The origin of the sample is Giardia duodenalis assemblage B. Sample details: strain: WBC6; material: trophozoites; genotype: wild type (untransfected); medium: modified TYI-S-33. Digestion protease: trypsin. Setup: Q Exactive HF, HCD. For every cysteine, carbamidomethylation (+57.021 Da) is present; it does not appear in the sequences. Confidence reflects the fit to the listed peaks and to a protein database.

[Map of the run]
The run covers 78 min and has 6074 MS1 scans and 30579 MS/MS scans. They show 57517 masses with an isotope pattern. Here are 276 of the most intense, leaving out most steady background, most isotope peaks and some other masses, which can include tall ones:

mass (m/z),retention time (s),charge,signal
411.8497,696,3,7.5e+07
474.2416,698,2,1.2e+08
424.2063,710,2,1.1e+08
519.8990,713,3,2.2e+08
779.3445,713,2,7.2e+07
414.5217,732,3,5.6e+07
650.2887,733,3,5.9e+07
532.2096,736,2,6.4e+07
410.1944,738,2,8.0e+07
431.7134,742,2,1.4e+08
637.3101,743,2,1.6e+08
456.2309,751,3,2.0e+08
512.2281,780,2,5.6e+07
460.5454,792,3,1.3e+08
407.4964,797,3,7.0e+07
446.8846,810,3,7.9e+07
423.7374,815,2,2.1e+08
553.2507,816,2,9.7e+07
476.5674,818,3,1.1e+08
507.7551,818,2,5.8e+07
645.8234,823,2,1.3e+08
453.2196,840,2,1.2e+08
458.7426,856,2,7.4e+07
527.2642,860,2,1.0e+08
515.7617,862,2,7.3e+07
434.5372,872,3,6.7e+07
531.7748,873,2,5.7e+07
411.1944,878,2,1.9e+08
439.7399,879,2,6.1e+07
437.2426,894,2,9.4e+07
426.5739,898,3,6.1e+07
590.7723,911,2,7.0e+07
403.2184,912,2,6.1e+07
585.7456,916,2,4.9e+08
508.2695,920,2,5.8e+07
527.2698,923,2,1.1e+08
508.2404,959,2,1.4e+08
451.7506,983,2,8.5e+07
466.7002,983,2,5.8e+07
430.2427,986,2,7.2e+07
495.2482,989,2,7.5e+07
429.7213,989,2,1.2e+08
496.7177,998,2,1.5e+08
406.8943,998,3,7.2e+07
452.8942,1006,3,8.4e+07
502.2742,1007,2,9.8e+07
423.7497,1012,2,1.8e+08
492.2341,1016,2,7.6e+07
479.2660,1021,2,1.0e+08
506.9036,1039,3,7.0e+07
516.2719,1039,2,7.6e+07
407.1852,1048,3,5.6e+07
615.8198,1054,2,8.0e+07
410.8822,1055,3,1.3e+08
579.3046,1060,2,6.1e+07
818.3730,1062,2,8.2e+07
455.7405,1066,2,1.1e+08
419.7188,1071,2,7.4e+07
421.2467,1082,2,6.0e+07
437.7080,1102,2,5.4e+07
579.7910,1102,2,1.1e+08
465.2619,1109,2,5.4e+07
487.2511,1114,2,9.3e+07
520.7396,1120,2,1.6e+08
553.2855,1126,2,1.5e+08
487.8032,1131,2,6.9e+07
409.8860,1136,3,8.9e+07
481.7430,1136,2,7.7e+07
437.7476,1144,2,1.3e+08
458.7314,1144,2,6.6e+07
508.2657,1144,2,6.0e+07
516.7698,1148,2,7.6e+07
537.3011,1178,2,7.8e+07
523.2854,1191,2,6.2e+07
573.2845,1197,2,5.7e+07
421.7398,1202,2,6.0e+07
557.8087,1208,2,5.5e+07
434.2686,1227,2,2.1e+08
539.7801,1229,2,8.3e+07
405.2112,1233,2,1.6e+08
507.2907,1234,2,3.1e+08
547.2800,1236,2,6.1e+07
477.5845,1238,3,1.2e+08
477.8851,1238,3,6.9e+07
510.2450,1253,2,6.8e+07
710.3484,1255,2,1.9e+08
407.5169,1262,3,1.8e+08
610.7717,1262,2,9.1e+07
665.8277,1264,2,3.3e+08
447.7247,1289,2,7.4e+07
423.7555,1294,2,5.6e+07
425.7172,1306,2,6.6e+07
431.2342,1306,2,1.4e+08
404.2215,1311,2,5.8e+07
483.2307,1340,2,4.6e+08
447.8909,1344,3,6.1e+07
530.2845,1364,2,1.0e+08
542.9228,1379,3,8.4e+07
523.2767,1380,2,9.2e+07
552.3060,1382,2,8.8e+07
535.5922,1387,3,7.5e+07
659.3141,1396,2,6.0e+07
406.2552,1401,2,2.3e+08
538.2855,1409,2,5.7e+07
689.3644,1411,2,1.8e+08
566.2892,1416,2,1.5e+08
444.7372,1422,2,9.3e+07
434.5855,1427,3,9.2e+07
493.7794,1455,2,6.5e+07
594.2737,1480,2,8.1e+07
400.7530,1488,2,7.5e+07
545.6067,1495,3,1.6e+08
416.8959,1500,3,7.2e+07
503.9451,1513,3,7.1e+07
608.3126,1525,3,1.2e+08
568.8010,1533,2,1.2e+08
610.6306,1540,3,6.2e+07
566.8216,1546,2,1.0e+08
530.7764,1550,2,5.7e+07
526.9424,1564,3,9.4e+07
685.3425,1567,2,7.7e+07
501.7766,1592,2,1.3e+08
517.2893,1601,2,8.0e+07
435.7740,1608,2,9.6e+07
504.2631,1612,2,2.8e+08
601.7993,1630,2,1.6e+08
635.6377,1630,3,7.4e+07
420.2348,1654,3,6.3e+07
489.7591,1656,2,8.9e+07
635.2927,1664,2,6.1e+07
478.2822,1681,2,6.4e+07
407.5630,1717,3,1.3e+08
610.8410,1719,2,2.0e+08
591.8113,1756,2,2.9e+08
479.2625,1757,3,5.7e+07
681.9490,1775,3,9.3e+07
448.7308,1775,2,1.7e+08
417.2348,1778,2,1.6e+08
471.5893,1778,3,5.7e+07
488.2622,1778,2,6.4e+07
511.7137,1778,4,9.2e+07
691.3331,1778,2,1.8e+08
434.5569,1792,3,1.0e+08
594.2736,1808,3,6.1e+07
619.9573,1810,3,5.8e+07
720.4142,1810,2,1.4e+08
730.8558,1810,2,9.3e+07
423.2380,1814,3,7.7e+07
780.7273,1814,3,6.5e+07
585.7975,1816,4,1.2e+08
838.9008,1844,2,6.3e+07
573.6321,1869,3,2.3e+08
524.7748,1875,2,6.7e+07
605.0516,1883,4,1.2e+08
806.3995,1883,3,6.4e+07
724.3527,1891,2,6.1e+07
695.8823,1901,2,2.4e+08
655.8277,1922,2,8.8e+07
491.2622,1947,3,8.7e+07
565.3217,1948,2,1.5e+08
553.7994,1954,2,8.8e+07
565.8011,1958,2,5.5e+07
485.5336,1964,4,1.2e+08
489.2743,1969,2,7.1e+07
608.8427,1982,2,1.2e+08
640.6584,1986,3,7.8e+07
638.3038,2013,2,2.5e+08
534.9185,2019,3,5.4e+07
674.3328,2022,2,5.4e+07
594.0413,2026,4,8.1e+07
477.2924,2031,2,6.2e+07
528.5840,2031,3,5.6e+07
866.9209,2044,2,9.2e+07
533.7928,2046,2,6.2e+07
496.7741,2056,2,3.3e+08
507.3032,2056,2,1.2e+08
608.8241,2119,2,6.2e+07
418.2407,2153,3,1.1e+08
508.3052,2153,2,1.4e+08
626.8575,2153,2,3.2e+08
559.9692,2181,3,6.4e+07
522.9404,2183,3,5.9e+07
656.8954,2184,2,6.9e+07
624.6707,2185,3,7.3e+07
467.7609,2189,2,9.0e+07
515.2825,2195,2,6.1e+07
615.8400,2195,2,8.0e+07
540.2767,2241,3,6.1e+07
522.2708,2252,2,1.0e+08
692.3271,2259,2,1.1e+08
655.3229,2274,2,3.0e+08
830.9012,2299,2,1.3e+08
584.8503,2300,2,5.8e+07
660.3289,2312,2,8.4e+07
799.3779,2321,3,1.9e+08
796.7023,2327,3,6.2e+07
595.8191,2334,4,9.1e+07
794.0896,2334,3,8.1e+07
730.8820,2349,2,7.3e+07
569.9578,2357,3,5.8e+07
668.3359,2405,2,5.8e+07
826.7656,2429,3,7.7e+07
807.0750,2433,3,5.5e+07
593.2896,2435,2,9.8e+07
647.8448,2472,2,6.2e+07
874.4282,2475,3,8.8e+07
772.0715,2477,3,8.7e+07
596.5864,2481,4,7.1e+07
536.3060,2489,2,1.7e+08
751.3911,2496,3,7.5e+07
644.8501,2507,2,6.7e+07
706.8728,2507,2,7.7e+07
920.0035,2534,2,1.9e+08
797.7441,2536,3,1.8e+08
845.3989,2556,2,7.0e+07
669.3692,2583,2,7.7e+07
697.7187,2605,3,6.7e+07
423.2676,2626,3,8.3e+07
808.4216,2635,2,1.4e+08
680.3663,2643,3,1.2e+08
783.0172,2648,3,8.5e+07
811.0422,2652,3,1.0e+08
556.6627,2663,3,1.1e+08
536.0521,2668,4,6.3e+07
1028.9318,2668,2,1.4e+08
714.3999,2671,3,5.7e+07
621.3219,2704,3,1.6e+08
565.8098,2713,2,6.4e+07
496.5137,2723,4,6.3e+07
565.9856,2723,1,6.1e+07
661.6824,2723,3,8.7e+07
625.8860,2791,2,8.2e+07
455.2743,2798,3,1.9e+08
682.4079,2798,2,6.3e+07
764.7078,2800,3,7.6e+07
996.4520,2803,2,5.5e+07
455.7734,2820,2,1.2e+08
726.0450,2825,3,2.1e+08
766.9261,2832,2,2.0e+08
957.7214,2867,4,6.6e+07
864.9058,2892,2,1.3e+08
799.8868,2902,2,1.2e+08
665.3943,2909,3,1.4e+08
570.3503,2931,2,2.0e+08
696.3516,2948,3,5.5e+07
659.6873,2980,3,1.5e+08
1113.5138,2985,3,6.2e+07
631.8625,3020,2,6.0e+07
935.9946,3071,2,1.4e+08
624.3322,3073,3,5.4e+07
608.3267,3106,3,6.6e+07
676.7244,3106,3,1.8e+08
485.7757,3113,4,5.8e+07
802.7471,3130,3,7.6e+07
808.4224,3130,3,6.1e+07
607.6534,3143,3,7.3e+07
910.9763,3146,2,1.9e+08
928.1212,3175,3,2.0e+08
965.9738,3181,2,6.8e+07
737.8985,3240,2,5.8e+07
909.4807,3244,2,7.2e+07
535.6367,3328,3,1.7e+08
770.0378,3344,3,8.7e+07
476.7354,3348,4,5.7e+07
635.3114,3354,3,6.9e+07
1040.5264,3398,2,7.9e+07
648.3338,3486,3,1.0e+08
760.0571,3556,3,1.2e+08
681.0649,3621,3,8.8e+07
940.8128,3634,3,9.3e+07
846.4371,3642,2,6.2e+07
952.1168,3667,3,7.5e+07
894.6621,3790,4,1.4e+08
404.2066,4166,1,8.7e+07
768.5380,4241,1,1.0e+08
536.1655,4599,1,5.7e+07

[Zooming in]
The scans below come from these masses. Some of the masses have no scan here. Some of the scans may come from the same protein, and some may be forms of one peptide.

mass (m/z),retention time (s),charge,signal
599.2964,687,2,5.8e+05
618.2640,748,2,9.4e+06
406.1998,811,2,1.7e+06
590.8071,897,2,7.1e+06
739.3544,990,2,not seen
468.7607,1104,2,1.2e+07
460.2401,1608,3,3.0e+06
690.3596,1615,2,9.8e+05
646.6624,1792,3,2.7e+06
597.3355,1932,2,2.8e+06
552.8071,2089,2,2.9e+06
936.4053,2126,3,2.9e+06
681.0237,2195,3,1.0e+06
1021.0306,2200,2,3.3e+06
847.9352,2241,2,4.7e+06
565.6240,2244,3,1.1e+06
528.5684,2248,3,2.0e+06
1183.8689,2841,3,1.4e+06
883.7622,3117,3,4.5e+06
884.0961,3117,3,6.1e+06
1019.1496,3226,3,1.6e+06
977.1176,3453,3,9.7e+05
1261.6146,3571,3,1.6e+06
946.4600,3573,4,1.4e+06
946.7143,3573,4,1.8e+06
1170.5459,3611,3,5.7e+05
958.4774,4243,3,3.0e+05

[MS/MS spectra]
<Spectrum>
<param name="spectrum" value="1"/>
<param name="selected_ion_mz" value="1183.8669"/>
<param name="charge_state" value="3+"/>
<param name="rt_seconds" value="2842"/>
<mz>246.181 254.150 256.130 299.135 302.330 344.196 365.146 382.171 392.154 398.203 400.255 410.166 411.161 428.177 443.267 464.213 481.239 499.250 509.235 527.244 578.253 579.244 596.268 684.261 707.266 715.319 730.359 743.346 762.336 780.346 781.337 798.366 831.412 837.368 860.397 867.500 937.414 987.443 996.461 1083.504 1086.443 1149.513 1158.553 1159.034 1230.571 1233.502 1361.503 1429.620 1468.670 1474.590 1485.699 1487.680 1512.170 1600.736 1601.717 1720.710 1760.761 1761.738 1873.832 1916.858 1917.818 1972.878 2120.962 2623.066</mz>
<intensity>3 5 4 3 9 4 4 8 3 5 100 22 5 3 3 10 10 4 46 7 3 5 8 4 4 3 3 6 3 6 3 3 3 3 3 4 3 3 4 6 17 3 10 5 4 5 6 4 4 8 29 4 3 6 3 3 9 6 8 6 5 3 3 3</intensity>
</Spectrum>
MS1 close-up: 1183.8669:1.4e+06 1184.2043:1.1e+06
Peptide call: EPSNVSTTGMNDPVFVLCDPSAFSHENTDPGVK picked at isotope +1 (95%)
Fragment ions: 246.181: y2 | 400.255: y4 | 730.359: y7 | 996.461: y9 | 1083.504: y10 | 1230.571: y11 | 1485.699: y14 | 743.346: y14++ | 1600.736: y15 | 1760.761: y16 | 1873.832: y17 | 937.414: y17++ | 1972.878: y18 | 1158.553: y21++ | 428.177: b4 | 527.244: b5 | 715.319: b7 | 1233.502: b12 | 1429.620: b14 | 1468.670: y14-NH3 | 410.166: b4-H2O | 509.235: b5-H2O | 596.268: b6-H2O | 798.366: b8-H2O | 499.250: a5 | 254.150: internal PGV | 256.130: internal PSA | 299.135: internal PSN | 344.196: internal PVF | 398.203: internal PSNV | 443.267: internal PVFV

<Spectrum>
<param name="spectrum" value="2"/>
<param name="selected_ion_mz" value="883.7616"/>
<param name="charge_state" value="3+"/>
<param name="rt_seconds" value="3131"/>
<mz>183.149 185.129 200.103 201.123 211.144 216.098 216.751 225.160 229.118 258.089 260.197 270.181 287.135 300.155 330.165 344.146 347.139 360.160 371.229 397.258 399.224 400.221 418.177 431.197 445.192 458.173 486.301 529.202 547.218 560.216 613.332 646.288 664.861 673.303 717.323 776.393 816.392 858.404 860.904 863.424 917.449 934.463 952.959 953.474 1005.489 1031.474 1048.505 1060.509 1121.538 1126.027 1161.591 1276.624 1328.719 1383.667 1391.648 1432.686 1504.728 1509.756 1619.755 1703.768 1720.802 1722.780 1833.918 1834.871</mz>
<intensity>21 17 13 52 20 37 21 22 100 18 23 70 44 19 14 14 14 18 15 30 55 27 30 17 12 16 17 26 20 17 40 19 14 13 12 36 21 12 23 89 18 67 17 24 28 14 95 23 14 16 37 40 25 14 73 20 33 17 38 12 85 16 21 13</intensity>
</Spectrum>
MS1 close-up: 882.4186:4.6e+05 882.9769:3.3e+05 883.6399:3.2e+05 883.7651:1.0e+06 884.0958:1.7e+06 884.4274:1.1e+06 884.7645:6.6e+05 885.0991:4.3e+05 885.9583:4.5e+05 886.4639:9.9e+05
Peptide call: AVVEMSQAITDLDDLNASYSEHLK (99%)
From: Chromosome segregation protein SMC/ coiled-coil protein (QR46_4594, A0A132NMY2)
Fragment ions: 260.197: y2 | 397.258: y3 | 613.332: y5 | 776.393: y6 | 863.424: y7 | 934.463: y8 | 1048.505: y9 | 1161.591: y10 | 1276.624: y11 | 1391.648: y12 | 1504.728: y13 | 1619.755: y14 | 1720.802: y15 | 860.904: y15++ | 917.449: y16++ | 952.959: y17++ | 1060.509: y19++ | 1126.027: y20++ | 270.181: b3 | 399.224: b4 | 816.392: b8 | 1031.474: y9-NH3 | 1703.768: y15-NH3 | 371.229: a4 | 185.129: internal AI | 200.103: internal QA | 201.123: internal VE-CO | 216.098: internal SQ | 229.118: internal VE | 287.135: internal SQA | 330.165: internal ITD | 344.146: internal DLD | 347.139: internal MSQ | 360.160: internal VEM | 400.221: internal SQAI | 418.177: internal MSQA | 445.192: internal TDLD

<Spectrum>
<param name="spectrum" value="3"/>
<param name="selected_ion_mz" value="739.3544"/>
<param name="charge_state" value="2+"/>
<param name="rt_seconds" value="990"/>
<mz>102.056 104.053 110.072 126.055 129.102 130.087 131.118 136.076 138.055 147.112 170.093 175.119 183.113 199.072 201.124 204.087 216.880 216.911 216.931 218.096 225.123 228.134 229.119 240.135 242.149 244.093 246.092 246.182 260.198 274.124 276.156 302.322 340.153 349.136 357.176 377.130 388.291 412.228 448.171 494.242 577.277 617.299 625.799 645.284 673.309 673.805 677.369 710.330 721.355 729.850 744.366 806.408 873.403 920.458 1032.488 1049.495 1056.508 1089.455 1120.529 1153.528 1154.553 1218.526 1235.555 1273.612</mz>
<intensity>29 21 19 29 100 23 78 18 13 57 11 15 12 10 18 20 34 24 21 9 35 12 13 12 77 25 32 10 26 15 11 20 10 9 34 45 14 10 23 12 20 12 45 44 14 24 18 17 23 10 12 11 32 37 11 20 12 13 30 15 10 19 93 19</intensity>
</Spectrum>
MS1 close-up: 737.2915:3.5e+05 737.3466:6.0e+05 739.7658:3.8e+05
Peptide call: LQDAENECEKLK picked at isotope +1 (99%)
From: Chromosome segregation protein SMC/ coiled-coil protein (QR46_4594, A0A132NMY2)
Fragment ions: 147.112: y1 | 260.198: y2 | 388.291: y3 | 677.369: y5 | 806.408: y6 | 920.458: y7 | 1049.495: y8 | 1120.529: y9 | 1235.555: y10 | 242.149: b2 | 357.176: b3 | 129.102: y1-H2O | 130.087: y1-NH3 | 1218.526: y10-NH3 | 673.309: y11-H2O++ | 225.123: b2-NH3 | 340.153: b3-NH3 | 729.850: precursor-H2O++ | 102.056: immonium E | 673.805: y11-H2O++ isotope

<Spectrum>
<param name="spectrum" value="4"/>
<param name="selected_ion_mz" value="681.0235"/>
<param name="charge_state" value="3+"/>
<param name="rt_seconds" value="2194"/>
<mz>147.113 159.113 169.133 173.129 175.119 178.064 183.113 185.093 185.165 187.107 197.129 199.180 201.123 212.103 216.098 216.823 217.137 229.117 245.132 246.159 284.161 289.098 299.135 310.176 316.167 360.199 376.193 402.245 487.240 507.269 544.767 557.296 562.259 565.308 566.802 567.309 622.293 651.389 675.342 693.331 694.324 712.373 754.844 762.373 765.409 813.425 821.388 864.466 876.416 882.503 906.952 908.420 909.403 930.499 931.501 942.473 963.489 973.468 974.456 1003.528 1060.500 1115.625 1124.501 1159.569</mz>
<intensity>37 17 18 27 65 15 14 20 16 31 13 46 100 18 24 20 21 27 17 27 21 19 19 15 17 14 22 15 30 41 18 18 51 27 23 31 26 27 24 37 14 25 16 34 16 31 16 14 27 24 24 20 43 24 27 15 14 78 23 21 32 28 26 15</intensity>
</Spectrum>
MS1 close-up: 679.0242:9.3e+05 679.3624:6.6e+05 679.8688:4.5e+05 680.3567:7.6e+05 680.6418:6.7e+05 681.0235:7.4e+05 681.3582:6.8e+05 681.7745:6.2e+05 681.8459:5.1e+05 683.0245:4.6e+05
Peptide call: SPVITSPTVVSPNSIADNSR (99%)
From: Chromosome segregation protein SMC/ coiled-coil protein (QR46_4594, A0A132NMY2)
Fragment ions: 175.119: y1 | 376.193: y3 | 562.259: y5 | 675.342: y6 | 762.373: y7 | 876.416: y8 | 973.468: y9 | 487.240: y9++ | 1060.500: y10 | 1159.569: y11 | 185.093: b2 | 284.161: b3 | 567.309: b6-H2O | 765.409: b8-H2O | 299.135: internal SPN

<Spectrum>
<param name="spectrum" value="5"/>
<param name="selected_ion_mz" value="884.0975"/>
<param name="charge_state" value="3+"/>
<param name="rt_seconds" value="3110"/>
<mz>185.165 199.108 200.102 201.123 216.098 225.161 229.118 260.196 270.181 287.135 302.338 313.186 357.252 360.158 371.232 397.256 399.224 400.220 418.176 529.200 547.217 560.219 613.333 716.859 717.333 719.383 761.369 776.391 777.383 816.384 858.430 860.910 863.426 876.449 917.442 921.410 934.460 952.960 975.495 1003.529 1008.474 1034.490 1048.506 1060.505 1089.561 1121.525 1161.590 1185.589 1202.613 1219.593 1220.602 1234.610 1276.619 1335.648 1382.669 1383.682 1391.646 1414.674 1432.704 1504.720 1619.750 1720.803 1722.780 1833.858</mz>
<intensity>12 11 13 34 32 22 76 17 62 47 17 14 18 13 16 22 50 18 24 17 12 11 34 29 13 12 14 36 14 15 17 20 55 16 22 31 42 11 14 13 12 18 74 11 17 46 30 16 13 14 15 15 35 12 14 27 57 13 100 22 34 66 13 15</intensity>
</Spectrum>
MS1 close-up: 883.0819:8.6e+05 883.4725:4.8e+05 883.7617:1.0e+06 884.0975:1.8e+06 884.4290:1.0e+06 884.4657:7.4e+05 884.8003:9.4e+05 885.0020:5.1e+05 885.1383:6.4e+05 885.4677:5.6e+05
Peptide call: AVVEMSQAITDLDDLNASYSEHLK picked at isotope +1 (99%)
From: Chromosome segregation protein SMC/ coiled-coil protein (QR46_4594, A0A132NMY2)
Fragment ions: 260.196: y2 | 397.256: y3 | 613.333: y5 | 776.391: y6 | 863.426: y7 | 934.460: y8 | 1048.506: y9 | 1161.590: y10 | 1276.619: y11 | 1391.646: y12 | 1504.720: y13 | 1619.750: y14 | 1720.803: y15 | 860.910: y15++ | 1833.858: y16 | 917.442: y16++ | 952.960: y17++ | 1060.505: y19++ | 270.181: b3 | 399.224: b4 | 816.384: b8 | 1008.474: y18-NH3++ | 200.102: internal QA | 201.123: internal VE-CO | 216.098: internal SQ | 229.118: internal VE | 287.135: internal SQA | 313.186: internal QAI | 360.158: internal VEM | 400.220: internal SQAI | 418.176: internal MSQA

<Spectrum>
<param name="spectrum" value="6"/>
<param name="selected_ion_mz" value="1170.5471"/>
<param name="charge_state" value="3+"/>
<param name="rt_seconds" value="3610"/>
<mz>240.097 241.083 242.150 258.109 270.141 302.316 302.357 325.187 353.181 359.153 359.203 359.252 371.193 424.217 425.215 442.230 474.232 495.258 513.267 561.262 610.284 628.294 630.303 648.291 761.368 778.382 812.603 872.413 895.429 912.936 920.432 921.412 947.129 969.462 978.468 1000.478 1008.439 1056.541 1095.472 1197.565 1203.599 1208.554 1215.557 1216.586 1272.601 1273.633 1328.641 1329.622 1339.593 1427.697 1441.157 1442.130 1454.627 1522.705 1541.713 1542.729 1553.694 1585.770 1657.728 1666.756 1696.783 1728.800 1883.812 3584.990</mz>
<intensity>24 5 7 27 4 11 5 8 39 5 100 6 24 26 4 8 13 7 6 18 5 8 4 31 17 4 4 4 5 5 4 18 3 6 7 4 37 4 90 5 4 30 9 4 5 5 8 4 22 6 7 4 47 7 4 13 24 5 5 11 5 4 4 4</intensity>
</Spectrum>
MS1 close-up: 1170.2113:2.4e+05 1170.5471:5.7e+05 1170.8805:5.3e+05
Peptide call: EQLAADPEVHLSSYSSQLVDMISSCLSSDPSR picked at isotope +1 (99%)
Fragment ions: 359.203: y3 | 474.232: y4 | 561.262: y5 | 648.291: y6 | 921.412: y8 | 1008.439: y9 | 1095.472: y10 | 1208.554: y11 | 1339.593: y12 | 1454.627: y13 | 1553.694: y14 | 1666.756: y15 | 1441.157: y26++ | 258.109: b2 | 371.193: b3 | 442.230: b4 | 513.267: b5 | 628.294: b6 | 1203.599: b11 | 978.468: b18++ | 240.097: b2-H2O | 241.083: b2-NH3 | 353.181: b3-H2O | 424.217: b4-H2O | 495.258: b5-H2O | 610.284: b6-H2O | 1522.705: b14-H2O | 1696.783: b16-H2O | 969.462: b18-H2O++ | 242.150: internal QL | 425.215: internal HLSS

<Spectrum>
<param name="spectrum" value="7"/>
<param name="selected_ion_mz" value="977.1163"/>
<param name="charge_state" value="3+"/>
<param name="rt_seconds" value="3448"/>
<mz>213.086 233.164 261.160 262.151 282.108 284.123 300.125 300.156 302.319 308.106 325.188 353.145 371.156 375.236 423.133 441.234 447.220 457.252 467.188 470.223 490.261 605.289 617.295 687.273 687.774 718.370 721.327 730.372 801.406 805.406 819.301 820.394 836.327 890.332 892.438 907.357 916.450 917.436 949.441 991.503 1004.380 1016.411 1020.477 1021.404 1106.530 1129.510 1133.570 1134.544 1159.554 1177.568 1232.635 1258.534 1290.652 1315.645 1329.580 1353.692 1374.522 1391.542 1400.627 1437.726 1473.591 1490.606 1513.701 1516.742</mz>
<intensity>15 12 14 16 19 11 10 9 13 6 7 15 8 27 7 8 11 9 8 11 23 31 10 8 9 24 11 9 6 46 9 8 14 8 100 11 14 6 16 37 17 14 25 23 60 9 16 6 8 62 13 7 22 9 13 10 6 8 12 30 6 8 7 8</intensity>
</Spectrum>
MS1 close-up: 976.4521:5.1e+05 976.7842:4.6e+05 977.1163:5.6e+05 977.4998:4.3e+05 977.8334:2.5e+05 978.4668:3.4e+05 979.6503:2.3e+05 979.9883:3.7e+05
Peptide call: FCDENGIANPDSAVFLADVSSIDDLSR picked at isotope +2 (98%)
From: Chromosome segregation protein SMC/ coiled-coil protein (QR46_4594, A0A132NMY2)
Fragment ions: 262.151: y2 | 375.236: y3 | 490.261: y4 | 605.289: y5 | 718.370: y6 | 805.406: y7 | 892.438: y8 | 991.503: y9 | 1106.530: y10 | 1177.568: y11 | 1290.652: y12 | 1437.726: y13 | 308.106: b2 | 423.133: b3 | 836.327: b7 | 907.357: b8 | 1021.404: b9 | 1391.542: b13 | 1159.554: y11-H2O | 819.301: b7-NH3 | 890.332: b8-NH3 | 1004.380: b9-NH3 | 1374.522: b13-NH3 | 1473.591: b14-NH3 | 213.086: internal PD | 233.164: internal FL-CO | 261.160: internal FL | 300.156: internal LAD | 371.156: internal PDSA | 447.220: internal FLAD | 470.223: internal PDSAV | 617.295: internal PDSAVF

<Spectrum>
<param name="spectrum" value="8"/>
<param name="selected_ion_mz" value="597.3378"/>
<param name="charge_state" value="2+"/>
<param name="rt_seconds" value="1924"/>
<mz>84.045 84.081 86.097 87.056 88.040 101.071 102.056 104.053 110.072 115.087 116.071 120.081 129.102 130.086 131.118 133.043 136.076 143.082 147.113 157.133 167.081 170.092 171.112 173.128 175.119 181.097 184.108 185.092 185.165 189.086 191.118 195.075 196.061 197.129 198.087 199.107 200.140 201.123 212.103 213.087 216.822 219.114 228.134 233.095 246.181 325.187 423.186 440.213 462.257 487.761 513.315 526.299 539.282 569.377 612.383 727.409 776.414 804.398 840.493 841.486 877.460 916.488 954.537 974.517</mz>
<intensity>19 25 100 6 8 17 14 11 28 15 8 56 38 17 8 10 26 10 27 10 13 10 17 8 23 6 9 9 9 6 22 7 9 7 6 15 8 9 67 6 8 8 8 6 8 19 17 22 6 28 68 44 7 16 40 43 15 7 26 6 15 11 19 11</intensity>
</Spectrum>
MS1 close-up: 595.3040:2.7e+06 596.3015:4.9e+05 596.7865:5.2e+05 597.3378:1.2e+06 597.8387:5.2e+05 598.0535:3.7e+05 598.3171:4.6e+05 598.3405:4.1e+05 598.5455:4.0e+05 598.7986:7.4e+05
Peptide call: AAPNLDVPLQR (99%)
Fragment ions: 175.119: y1 | 513.315: y4 | 612.383: y5 | 727.409: y6 | 840.493: y7 | 954.537: y8 | 526.299: y9++ | 143.082: b2 | 115.087: a2 | 325.187: internal PNL | 440.213: internal PNLD | 539.282: internal PNLDV | 84.045: immonium Q-NH3 | 86.097: immonium L/I | 87.056: immonium N | 88.040: immonium D | 101.071: immonium Q

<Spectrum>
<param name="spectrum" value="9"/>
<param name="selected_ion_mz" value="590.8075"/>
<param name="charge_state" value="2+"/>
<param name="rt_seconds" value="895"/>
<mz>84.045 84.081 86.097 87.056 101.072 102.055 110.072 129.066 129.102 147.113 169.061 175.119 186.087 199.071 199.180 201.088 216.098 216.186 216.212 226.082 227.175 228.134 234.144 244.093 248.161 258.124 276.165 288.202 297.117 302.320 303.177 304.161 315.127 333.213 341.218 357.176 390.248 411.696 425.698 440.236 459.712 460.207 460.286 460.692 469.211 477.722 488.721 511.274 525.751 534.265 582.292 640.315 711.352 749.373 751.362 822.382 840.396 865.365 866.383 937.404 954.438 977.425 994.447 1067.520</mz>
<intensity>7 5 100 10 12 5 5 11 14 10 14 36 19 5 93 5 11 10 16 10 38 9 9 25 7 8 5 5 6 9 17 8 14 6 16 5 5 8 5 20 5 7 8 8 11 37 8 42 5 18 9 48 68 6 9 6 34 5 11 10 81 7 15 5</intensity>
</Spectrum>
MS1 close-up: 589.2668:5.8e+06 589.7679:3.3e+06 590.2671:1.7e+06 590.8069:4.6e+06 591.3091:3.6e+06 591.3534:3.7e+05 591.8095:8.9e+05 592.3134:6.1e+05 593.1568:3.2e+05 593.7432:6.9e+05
Peptide call: LLNEAEAHQR (99%)
From: Chromosome segregation protein SMC/ coiled-coil protein (QR46_4594, A0A132NMY2)
Fragment ions: 175.119: y1 | 303.177: y2 | 440.236: y3 | 511.274: y4 | 640.315: y5 | 711.352: y6 | 840.396: y7 | 954.438: y8 | 477.722: y8++ | 1067.520: y9 | 534.265: y9++ | 227.175: b2 | 341.218: b3 | 822.382: y7-H2O | 411.696: y7-H2O++ | 937.404: y8-NH3 | 469.211: y8-NH3++ | 525.751: y9-NH3++ | 199.180: a2 | 582.292: precursor-NH3++ | 201.088: internal EA | 216.098: internal NE-CO | 226.082: internal NE-H2O | 228.134: internal LN | 244.093: internal NE | 297.117: internal NEA-H2O | 315.127: internal NEA | 357.176: internal LNE | 84.045: immonium E-H2O | 86.097: immonium L/I | 87.056: immonium N | 101.072: immonium Q | 102.055: immonium E | 110.072: immonium H

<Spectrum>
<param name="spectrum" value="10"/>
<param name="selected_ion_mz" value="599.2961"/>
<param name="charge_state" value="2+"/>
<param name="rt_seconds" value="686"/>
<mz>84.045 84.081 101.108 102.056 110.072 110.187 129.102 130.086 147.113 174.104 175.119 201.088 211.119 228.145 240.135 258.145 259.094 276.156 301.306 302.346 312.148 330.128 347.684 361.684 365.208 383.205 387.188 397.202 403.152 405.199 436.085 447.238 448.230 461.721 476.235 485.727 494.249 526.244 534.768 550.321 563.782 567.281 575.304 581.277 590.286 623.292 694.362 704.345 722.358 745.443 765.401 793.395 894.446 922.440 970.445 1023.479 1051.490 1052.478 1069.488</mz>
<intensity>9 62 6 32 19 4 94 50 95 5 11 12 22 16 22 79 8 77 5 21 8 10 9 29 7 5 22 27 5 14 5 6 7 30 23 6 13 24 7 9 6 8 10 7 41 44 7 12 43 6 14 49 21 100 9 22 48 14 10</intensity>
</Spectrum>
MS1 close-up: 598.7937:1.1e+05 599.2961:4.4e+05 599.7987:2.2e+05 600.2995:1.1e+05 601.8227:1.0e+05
Peptide call: ARHEEVAEEK (99%)
Fragment ions: 147.113: y1 | 276.156: y2 | 405.199: y3 | 476.235: y4 | 575.304: y5 | 704.345: y6 | 970.445: y8 | 485.727: y8++ | 563.782: y9++ | 228.145: b2 | 365.208: b3 | 494.249: b4 | 623.292: b5 | 312.148: b5++ | 722.358: b6 | 361.684: b6++ | 793.395: b7 | 397.202: b7++ | 922.440: b8 | 461.721: b8++ | 1051.490: b9 | 526.244: b9++ | 129.102: y1-H2O | 130.086: y1-NH3 | 258.145: y2-H2O | 387.188: y3-H2O | 211.119: b2-NH3 | 694.362: a6 | 765.401: a7 | 894.446: a8 | 1023.479: a9 | 590.286: precursor-H2O++ | 201.088: internal AE | 259.094: internal EE | 330.128: internal AEE | 84.045: immonium E-H2O | 84.081: immonium K-NH3 | 101.108: immonium K | 102.056: immonium E | 110.072: immonium H

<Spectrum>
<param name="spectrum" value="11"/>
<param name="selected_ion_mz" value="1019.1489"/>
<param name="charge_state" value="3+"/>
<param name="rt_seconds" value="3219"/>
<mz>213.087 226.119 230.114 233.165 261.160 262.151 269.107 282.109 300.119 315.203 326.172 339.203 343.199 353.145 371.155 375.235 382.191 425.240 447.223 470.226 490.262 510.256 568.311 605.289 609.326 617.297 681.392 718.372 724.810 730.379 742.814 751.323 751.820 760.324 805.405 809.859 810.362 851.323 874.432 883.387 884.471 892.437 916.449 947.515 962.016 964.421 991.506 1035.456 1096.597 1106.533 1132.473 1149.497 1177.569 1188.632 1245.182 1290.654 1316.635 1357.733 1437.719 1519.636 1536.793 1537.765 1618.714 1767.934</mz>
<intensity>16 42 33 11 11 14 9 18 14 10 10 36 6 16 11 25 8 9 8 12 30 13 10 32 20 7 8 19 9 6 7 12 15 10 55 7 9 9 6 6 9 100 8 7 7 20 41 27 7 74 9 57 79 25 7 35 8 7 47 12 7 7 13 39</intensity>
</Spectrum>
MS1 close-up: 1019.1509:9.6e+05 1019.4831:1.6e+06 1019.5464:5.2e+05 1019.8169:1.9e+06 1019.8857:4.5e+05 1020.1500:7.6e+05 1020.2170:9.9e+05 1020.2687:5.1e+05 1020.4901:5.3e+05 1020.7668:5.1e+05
Peptide call: KFCDENGIANPDSAVFLADVSSIDDLSR (99%)
From: Chromosome segregation protein SMC/ coiled-coil protein (QR46_4594, A0A132NMY2)
Fragment ions: 262.151: y2 | 375.235: y3 | 490.262: y4 | 605.289: y5 | 718.372: y6 | 805.405: y7 | 892.437: y8 | 991.506: y9 | 1106.533: y10 | 1177.569: y11 | 1290.654: y12 | 1437.719: y13 | 1536.793: y14 | 964.421: b8 | 1035.456: b9 | 1149.497: b10 | 724.810: b13++ | 1519.636: b14 | 760.324: b14++ | 1618.714: b15 | 809.859: b15++ | 883.387: b16++ | 874.432: y8-H2O | 1132.473: b10-NH3 | 751.323: b14-H2O++ | 751.820: b14-NH3++ | 213.087: internal PD | 233.165: internal FL-CO | 261.160: internal FL | 282.109: internal PDS-H2O | 300.119: internal PDS | 371.155: internal PDSA | 447.223: internal FLAD | 470.226: internal PDSAV | 617.297: internal PDSAVF | 810.362: b15++ isotope

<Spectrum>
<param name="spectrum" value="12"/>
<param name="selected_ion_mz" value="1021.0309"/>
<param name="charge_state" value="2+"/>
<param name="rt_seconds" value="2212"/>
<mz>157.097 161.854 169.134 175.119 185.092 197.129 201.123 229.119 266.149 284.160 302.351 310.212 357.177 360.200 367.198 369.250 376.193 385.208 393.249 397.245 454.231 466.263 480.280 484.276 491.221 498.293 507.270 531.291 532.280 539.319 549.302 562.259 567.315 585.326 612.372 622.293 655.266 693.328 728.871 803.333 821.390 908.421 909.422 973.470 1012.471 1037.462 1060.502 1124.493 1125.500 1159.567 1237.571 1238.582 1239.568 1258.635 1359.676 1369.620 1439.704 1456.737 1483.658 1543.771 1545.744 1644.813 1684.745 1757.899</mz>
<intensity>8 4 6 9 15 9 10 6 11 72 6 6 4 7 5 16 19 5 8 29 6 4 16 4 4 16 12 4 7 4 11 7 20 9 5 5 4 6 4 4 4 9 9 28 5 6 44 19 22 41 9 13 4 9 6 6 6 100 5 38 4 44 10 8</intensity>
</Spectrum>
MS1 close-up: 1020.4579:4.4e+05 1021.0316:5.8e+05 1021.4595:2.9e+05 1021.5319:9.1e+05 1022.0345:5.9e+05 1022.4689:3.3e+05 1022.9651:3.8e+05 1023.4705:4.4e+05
The same neutral mass as scan 4, at another charge and at about the same time. Recurring here: that scan's b2, b3, y1, y3, y5, y9, y10 and y11.
Peptide call: SPVITSPTVVSPNSIADNSR (99%)
From: Chromosome segregation protein SMC/ coiled-coil protein (QR46_4594, A0A132NMY2)
Fragment ions: 175.119: y1 | 376.193: y3 | 491.221: y4 | 562.259: y5 | 973.470: y9 | 1060.502: y10 | 1159.567: y11 | 1258.635: y12 | 1359.676: y13 | 1456.737: y14 | 728.871: y14++ | 1543.771: y15 | 1644.813: y16 | 1757.899: y17 | 185.092: b2 | 284.160: b3 | 397.245: b4 | 498.293: b5 | 585.326: b6 | 1439.704: y14-NH3 | 266.149: b3-H2O | 480.280: b5-H2O | 567.315: b6-H2O | 157.097: a2 | 369.250: a4 | 169.134: internal PV-CO | 197.129: internal PV | 201.123: internal TV | 310.212: internal PVI | 385.208: internal SPTV | 484.276: internal PTVVS

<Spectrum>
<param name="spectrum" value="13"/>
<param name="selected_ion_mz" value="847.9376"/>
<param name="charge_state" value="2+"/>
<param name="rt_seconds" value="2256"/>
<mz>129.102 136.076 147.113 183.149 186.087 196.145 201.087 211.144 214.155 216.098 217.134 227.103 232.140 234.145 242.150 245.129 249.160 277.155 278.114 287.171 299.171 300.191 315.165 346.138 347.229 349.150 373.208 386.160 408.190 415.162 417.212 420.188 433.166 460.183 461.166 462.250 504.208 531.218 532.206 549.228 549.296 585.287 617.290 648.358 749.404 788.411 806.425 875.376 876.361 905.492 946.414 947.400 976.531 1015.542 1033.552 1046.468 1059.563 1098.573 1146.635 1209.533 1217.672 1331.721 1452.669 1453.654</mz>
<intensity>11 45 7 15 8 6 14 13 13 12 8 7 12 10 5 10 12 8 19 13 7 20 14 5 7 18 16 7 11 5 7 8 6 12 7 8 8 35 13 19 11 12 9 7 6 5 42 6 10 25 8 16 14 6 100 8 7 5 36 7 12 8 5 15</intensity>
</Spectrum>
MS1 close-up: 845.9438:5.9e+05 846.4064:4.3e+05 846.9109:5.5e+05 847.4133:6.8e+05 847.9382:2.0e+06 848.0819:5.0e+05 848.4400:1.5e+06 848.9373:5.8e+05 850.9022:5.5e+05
Peptide call: EAYNAIGAVGTVSDISK (99%)
From: Chromosome segregation protein SMC/ coiled-coil protein (QR46_4594, A0A132NMY2)
Fragment ions: 147.113: y1 | 234.145: y2 | 347.229: y3 | 648.358: y6 | 749.404: y7 | 806.425: y8 | 905.492: y9 | 976.531: y10 | 1033.552: y11 | 1146.635: y12 | 1217.672: y13 | 1331.721: y14 | 201.087: b2 | 549.228: b5 | 129.102: y1-H2O | 788.411: y8-H2O | 1015.542: y11-H2O | 346.138: b3-H2O | 460.183: b4-H2O | 461.166: b4-NH3 | 531.218: b5-H2O | 532.206: b5-NH3 | 186.087: internal NA | 242.150: internal AIG | 278.114: internal YN | 299.171: internal NAI | 349.150: internal AYN | 420.188: internal AYNA | 136.076: immonium Y

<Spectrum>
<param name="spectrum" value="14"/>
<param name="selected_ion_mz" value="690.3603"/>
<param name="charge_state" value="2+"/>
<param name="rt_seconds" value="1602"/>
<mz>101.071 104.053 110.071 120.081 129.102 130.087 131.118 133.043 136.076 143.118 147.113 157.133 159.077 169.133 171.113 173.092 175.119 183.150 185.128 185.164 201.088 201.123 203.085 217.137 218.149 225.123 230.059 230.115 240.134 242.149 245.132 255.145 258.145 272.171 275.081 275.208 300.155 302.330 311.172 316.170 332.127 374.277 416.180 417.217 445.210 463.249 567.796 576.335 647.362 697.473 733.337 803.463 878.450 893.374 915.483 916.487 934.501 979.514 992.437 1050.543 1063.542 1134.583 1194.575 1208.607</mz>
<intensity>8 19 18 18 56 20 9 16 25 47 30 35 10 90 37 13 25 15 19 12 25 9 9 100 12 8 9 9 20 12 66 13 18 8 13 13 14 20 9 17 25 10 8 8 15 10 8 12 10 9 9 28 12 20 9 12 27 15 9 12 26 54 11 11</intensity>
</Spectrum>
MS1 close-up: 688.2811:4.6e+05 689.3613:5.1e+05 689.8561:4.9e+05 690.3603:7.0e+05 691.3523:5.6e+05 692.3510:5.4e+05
Peptide call: LMAEMINSDVKK picked at isotope +1 (99%)
From: Chromosome segregation protein SMC/ coiled-coil protein (QR46_4594, A0A132NMY2)
Fragment ions: 147.113: y1 | 275.208: y2 | 374.277: y3 | 576.335: y5 | 803.463: y7 | 934.501: y8 | 1063.542: y9 | 1134.583: y10 | 567.796: y10++ | 245.132: b2 | 316.170: b3 | 445.210: b4 | 129.102: y1-H2O | 130.087: y1-NH3 | 916.487: y8-H2O | 217.137: a2 | 417.217: a4 | 332.127: internal MAE | 416.180: internal NSDV | 104.053: immonium M

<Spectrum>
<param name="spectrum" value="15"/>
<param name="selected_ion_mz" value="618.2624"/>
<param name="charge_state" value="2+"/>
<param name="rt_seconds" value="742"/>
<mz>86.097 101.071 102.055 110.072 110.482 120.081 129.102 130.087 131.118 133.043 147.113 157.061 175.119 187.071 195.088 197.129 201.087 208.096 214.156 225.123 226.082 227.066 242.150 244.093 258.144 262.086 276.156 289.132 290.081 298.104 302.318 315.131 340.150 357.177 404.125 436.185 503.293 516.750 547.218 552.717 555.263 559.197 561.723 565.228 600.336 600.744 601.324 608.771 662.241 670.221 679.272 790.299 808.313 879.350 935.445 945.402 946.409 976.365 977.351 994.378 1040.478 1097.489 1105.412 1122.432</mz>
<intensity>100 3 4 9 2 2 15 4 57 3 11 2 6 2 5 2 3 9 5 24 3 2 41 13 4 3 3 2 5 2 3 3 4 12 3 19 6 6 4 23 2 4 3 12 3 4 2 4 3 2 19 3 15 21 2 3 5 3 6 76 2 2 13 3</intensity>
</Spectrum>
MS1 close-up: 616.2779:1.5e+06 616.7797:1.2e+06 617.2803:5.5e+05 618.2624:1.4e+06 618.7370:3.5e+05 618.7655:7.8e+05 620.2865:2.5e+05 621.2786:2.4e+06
Peptide call: LQDAENECEK (99%)
From: Chromosome segregation protein SMC/ coiled-coil protein (QR46_4594, A0A132NMY2)
Fragment ions: 147.113: y1 | 276.156: y2 | 436.185: y3 | 565.228: y4 | 679.272: y5 | 808.313: y6 | 879.350: y7 | 994.378: y8 | 1122.432: y9 | 561.723: y9++ | 242.150: b2 | 357.177: b3 | 129.102: y1-H2O | 130.087: y1-NH3 | 258.144: y2-H2O | 547.218: y4-H2O | 662.241: y5-NH3 | 790.299: y6-H2O | 976.365: y8-H2O | 977.351: y8-NH3 | 1105.412: y9-NH3 | 552.717: y9-H2O++ | 225.123: b2-NH3 | 340.150: b3-NH3 | 214.156: a2 | 187.071: internal DA | 201.087: internal AE | 244.093: internal QD | 262.086: internal EC-CO | 290.081: internal EC | 315.131: internal QDA | 404.125: internal NEC | 86.097: immonium L/I | 101.071: immonium Q | 102.055: immonium E | 133.043: immonium C(cam)

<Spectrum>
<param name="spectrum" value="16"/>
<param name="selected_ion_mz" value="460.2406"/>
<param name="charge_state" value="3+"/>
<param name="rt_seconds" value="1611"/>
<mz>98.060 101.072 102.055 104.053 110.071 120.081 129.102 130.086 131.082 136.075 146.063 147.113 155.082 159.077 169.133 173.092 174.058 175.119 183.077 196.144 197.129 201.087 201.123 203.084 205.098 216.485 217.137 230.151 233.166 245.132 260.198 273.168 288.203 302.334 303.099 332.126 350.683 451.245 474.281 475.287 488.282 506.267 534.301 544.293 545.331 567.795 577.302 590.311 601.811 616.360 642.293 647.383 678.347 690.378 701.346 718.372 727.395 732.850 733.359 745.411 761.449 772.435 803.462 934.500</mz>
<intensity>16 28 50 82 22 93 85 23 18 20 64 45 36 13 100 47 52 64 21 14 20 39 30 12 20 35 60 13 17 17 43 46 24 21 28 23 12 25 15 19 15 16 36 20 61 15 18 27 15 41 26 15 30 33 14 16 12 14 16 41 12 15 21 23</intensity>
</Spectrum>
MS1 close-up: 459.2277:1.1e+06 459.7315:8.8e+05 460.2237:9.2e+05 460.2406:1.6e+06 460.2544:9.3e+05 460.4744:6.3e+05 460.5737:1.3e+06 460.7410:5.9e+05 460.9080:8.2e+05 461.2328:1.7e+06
Peptide call: LMAEMINSDVKK (90%)
From: Chromosome segregation protein SMC/ coiled-coil protein (QR46_4594, A0A132NMY2)
Fragment ions: 147.113: y1 | 690.378: y6 | 803.462: y7 | 934.500: y8 | 567.795: y10++ | 245.132: b2 | 129.102: y1-H2O | 130.086: y1-NH3 | 217.137: a2 | 102.055: immonium E | 104.053: immonium M

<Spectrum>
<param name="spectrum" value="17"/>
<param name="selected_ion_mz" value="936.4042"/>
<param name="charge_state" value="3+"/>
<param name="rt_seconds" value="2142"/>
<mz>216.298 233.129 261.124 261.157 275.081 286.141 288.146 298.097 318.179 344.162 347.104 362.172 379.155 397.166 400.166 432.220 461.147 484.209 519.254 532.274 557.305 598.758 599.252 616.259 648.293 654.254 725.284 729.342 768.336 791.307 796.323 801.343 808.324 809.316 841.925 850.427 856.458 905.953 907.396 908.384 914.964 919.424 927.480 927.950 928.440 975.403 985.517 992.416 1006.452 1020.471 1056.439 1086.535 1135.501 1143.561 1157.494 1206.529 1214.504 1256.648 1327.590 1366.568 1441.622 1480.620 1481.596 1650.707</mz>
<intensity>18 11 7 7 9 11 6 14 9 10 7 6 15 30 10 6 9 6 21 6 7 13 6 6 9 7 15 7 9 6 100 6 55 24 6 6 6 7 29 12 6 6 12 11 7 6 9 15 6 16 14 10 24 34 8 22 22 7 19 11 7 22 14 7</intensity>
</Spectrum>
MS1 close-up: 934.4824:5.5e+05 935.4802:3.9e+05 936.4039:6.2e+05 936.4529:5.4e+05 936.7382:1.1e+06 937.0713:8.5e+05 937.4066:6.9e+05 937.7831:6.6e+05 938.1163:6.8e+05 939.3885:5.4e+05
Peptide call: HCVPCAAPYTGINCADLVCESNGNK (99%)
Fragment ions: 261.157: y2 | 318.179: y3 | 432.220: y4 | 519.254: y5 | 648.293: y6 | 808.324: y7 | 907.396: y8 | 1020.471: y9 | 1135.501: y10 | 1206.529: y11 | 1366.568: y12 | 1480.620: y13 | 1650.707: y15 | 1006.452: y18++ | 298.097: b2 | 397.166: b3 | 654.254: b5 | 725.284: b6 | 796.323: b7 | 1056.439: b9 | 1157.494: b10 | 1214.504: b11 | 1327.590: b12 | 1441.622: b13 | 801.343: b14++ | 791.307: y7-NH3 | 379.155: b3-H2O | 598.758: b11-H2O++ | 233.129: internal PY-CO | 261.124: internal PY | 275.081: internal NC | 344.162: internal PYT-H2O | 347.104: internal CAD | 362.172: internal PYT | 400.166: internal PCAA | 461.147: internal NCAD | 532.274: internal PYTGI

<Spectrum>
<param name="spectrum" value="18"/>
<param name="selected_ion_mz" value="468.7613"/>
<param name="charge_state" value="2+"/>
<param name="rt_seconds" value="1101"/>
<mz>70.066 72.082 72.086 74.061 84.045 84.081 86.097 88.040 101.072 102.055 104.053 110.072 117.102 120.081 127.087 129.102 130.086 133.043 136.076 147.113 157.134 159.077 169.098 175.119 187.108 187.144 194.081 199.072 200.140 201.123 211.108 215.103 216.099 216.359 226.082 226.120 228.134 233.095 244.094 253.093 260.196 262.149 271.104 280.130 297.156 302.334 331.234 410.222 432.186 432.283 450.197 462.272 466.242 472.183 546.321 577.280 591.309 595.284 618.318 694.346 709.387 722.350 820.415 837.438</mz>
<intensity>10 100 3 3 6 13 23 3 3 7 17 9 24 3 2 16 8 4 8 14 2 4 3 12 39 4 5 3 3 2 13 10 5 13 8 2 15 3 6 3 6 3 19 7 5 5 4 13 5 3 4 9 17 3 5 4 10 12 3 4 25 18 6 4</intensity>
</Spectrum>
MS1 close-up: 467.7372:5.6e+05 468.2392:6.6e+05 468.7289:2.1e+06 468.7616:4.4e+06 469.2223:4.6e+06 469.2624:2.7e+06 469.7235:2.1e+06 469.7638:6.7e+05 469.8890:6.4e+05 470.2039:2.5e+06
Peptide call: VQYNTAIK (99%)
From: Chromosome segregation protein SMC/ coiled-coil protein (QR46_4594, A0A132NMY2)
Fragment ions: 147.113: y1 | 260.196: y2 | 331.234: y3 | 432.283: y4 | 546.321: y5 | 709.387: y6 | 837.438: y7 | 228.134: b2 | 129.102: y1-H2O | 130.086: y1-NH3 | 820.415: y7-NH3 | 410.222: y7-H2O++ | 211.108: b2-NH3 | 200.140: a2 | 450.197: internal YNTA | 72.082: immonium V | 74.061: immonium T | 84.045: immonium Q-NH3 | 84.081: immonium K-NH3 | 86.097: immonium L/I | 101.072: immonium Q | 136.076: immonium Y

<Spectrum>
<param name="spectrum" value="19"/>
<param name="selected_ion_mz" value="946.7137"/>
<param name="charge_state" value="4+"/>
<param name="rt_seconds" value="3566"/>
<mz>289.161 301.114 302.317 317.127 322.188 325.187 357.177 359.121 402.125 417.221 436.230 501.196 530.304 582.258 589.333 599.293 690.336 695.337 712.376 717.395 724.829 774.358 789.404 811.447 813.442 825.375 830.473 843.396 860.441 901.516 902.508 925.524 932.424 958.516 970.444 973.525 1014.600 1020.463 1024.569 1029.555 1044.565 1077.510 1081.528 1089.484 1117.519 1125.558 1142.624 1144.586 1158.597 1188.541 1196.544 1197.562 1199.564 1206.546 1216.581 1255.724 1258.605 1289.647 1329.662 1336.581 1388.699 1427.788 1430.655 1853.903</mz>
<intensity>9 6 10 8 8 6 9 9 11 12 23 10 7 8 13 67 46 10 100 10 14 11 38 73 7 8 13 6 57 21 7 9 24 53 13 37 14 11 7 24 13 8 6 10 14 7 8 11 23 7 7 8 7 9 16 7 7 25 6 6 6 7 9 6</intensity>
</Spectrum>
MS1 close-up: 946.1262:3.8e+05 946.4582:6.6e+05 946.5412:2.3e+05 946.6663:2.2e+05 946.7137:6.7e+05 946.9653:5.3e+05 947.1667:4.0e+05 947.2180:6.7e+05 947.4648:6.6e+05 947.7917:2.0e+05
Peptide call: GAIDQNLEEFVINDADGKPVGAVGDNDAFVLYNFR picked at isotope +1 (85%)
Fragment ions: 322.188: y2 | 436.230: y3 | 599.293: y4 | 811.447: y6 | 958.516: y7 | 1029.555: y8 | 1144.586: y9 | 1258.605: y10 | 1430.655: y12 | 1853.903: y17 | 357.177: b4 | 970.444: b9 | 1117.519: b10 | 1216.581: b11 | 1329.662: b12 | 582.258: b6-NH3 | 695.337: b7-NH3 | 1199.564: b11-NH3 | 301.114: internal NDA | 325.187: internal PVGA | 359.121: internal DADG | 402.125: internal GDND

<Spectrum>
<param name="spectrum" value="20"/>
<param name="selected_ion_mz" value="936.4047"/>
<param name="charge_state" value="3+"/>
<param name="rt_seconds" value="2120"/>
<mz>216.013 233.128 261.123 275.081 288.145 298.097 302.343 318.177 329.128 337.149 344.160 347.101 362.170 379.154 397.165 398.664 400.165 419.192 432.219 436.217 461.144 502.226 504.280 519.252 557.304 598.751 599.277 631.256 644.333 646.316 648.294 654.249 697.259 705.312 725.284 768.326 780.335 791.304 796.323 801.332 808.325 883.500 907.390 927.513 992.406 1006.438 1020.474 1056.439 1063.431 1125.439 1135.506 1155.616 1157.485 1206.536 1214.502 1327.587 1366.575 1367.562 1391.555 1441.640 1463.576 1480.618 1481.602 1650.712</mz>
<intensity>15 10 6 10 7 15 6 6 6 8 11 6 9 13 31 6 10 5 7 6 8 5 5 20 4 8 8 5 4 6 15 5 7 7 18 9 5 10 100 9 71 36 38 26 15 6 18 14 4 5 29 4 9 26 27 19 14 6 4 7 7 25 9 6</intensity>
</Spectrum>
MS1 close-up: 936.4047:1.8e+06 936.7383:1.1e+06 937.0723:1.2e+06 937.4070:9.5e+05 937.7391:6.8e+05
The same precursor as scan 17 and at about the same time. Shared peaks include that scan's y8, y9, y10, y11, y12, y13, y15 and y18++.
Peptide call: HCVPCAAPYTGINCADLVCESNGNK (99%)
Fragment ions: 318.177: y3 | 432.219: y4 | 519.252: y5 | 648.294: y6 | 808.325: y7 | 907.390: y8 | 1020.474: y9 | 1135.506: y10 | 1206.536: y11 | 1366.575: y12 | 1480.618: y13 | 1650.712: y15 | 1006.438: y18++ | 298.097: b2 | 397.165: b3 | 654.249: b5 | 725.284: b6 | 796.323: b7 | 398.664: b7++ | 1056.439: b9 | 1157.485: b10 | 1214.502: b11 | 1327.587: b12 | 1441.640: b13 | 801.332: b14++ | 502.226: y5-NH3 | 791.304: y7-NH3 | 1463.576: y13-NH3 | 379.154: b3-H2O | 598.751: b11-H2O++ | 768.326: a7 | 233.128: internal PY-CO | 261.123: internal PY | 275.081: internal NC | 329.128: internal PCA | 344.160: internal PYT-H2O | 347.101: internal CAD | 362.170: internal PYT | 400.165: internal PCAA | 419.192: internal PYTG | 461.144: internal NCAD | 646.316: internal PYTGIN

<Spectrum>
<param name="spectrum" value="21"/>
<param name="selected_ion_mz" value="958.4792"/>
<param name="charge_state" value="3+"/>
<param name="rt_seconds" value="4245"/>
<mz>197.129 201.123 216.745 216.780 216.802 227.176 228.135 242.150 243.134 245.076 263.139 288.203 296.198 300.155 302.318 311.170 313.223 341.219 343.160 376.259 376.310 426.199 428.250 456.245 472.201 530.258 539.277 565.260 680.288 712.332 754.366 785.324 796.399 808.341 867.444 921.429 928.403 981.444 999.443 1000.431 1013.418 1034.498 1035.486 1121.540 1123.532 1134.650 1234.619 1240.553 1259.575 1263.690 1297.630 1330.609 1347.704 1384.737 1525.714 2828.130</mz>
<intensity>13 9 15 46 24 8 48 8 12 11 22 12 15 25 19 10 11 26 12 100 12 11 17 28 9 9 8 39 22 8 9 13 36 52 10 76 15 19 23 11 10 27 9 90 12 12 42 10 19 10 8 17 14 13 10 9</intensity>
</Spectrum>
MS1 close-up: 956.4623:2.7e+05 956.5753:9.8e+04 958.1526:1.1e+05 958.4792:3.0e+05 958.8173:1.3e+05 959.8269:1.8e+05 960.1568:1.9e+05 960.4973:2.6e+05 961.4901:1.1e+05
Peptide call: no reliable match

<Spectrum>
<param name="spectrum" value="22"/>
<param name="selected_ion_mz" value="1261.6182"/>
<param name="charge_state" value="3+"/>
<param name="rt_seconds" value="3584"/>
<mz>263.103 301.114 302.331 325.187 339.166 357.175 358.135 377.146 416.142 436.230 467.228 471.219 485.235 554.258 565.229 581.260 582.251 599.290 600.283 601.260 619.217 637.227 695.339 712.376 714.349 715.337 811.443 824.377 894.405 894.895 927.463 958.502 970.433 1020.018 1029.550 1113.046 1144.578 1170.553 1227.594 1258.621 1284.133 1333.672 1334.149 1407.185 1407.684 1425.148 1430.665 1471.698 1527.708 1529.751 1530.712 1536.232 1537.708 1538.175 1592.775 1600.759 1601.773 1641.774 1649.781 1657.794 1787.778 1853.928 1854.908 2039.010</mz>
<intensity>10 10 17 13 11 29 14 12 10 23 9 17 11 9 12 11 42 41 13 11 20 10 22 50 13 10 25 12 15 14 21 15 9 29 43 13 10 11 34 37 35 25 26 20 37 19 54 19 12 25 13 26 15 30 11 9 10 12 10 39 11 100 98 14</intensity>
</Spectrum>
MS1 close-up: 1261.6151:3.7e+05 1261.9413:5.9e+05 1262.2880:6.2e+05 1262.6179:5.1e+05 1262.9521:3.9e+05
Peptide call: GAIDQNLEEFVINDADGKPVGAVGDNDAFVLYNFR (99%)
Fragment ions: 436.230: y3 | 599.290: y4 | 811.443: y6 | 958.502: y7 | 1029.550: y8 | 1144.578: y9 | 1258.621: y10 | 1430.665: y12 | 1529.751: y13 | 1600.759: y14 | 1657.794: y15 | 1853.928: y17 | 927.463: y17++ | 2039.010: y19 | 1020.018: y19++ | 1113.046: y21++ | 1170.553: y22++ | 1227.594: y23++ | 1284.133: y24++ | 1333.672: y25++ | 1407.185: y26++ | 1471.698: y27++ | 1649.781: y30++ | 357.175: b4 | 485.235: b5 | 712.376: b7 | 970.433: b9 | 1536.232: b30++ | 1592.775: b31++ | 1854.908: y34-NH3++ | 339.166: b4-H2O | 467.228: b5-H2O | 581.260: b6-H2O | 582.251: b6-NH3 | 695.339: b7-NH3 | 824.377: b8-NH3 | 1527.708: b30-NH3++ | 301.114: internal NDA | 325.187: internal PVGA | 358.135: internal DQN | 416.142: internal NDAD | 471.219: internal IDQN | 1407.684: y26++ isotope | 1601.773: y14 isotope

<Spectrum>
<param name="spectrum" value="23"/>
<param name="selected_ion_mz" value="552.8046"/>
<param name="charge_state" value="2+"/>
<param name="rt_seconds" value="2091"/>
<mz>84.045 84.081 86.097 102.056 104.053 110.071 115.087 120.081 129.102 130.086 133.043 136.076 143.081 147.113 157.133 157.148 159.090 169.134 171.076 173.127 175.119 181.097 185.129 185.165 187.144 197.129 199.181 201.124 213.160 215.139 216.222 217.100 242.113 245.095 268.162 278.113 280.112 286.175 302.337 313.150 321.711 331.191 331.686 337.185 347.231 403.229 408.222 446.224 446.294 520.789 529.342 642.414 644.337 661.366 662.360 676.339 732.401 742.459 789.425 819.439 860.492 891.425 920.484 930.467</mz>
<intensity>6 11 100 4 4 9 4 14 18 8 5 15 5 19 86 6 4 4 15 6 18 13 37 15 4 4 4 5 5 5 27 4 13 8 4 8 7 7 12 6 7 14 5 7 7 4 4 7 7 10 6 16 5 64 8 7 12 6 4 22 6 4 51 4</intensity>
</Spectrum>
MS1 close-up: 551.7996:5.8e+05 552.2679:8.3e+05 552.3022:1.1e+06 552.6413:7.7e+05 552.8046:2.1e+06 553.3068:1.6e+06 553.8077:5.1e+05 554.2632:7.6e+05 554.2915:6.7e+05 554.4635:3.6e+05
Peptide call: AITSAPFLER (98%)
Fragment ions: 175.119: y1 | 661.366: y5 | 331.191: y5++ | 732.401: y6 | 819.439: y7 | 920.484: y8 | 185.129: b2 | 286.175: b3 | 644.337: y5-NH3 | 268.162: b3-H2O | 157.133: a2 | 187.144: internal IT-CO | 197.129: internal IT-H2O | 215.139: internal IT | 84.045: immonium E-H2O | 86.097: immonium L/I | 102.056: immonium E | 120.081: immonium F

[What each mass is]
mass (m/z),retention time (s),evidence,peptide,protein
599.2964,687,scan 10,ARHEEVAEEK,-
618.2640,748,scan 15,LQDAENECEK,Chromosome segregation protein SMC/ coiled-coil protein (A0A132NMY2)
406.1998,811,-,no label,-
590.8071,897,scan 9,LLNEAEAHQR,Chromosome segregation protein SMC/ coiled-coil protein (A0A132NMY2)
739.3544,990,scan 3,LQDAENECEKLK picked at isotope +1,Chromosome segregation protein SMC/ coiled-coil protein (A0A132NMY2)
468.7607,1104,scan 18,VQYNTAIK,Chromosome segregation protein SMC/ coiled-coil protein (A0A132NMY2)
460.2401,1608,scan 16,LMAEMINSDVKK,Chromosome segregation protein SMC/ coiled-coil protein (A0A132NMY2)
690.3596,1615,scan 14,LMAEMINSDVKK picked at isotope +1,Chromosome segregation protein SMC/ coiled-coil protein (A0A132NMY2)
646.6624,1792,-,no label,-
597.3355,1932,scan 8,AAPNLDVPLQR,-
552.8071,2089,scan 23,AITSAPFLER,-
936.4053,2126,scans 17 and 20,HCVPCAAPYTGINCADLVCESNGNK,-
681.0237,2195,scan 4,SPVITSPTVVSPNSIADNSR,Chromosome segregation protein SMC/ coiled-coil protein (A0A132NMY2)
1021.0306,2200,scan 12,SPVITSPTVVSPNSIADNSR,Chromosome segregation protein SMC/ coiled-coil protein (A0A132NMY2)
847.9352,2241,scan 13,EAYNAIGAVGTVSDISK,Chromosome segregation protein SMC/ coiled-coil protein (A0A132NMY2)
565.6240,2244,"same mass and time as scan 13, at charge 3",EAYNAIGAVGTVSDISK,Chromosome segregation protein SMC/ coiled-coil protein (A0A132NMY2)
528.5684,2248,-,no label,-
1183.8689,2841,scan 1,EPSNVSTTGMNDPVFVLCDPSAFSHENTDPGVK picked at isotope +1,-
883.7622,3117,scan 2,AVVEMSQAITDLDDLNASYSEHLK,Chromosome segregation protein SMC/ coiled-coil protein (A0A132NMY2)
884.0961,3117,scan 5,AVVEMSQAITDLDDLNASYSEHLK picked at isotope +1,Chromosome segregation protein SMC/ coiled-coil protein (A0A132NMY2)
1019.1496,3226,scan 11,KFCDENGIANPDSAVFLADVSSIDDLSR,Chromosome segregation protein SMC/ coiled-coil protein (A0A132NMY2)
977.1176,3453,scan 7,FCDENGIANPDSAVFLADVSSIDDLSR picked at isotope +2,Chromosome segregation protein SMC/ coiled-coil protein (A0A132NMY2)
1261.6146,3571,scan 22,GAIDQNLEEFVINDADGKPVGAVGDNDAFVLYNFR,-
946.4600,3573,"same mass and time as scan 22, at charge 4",GAIDQNLEEFVINDADGKPVGAVGDNDAFVLYNFR,-
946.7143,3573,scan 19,GAIDQNLEEFVINDADGKPVGAVGDNDAFVLYNFR picked at isotope +1,-
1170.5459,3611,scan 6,EQLAADPEVHLSSYSSQLVDMISSCLSSDPSR picked at isotope +1,-
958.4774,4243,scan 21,no label,-

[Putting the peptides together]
- Scans 2, 3, 4, 5, 7, 9, 11, 12, 13, 14, 15, 16 and 18: 10 peptides of Chromosome segregation protein SMC/ coiled-coil protein (QR46_4594, A0A132NMY2). These scans cover residues 1228-1237, 1407-1426, 1437-1464, 1476-1487, 1490-1513 and 1580-1616 of its 1620 residues.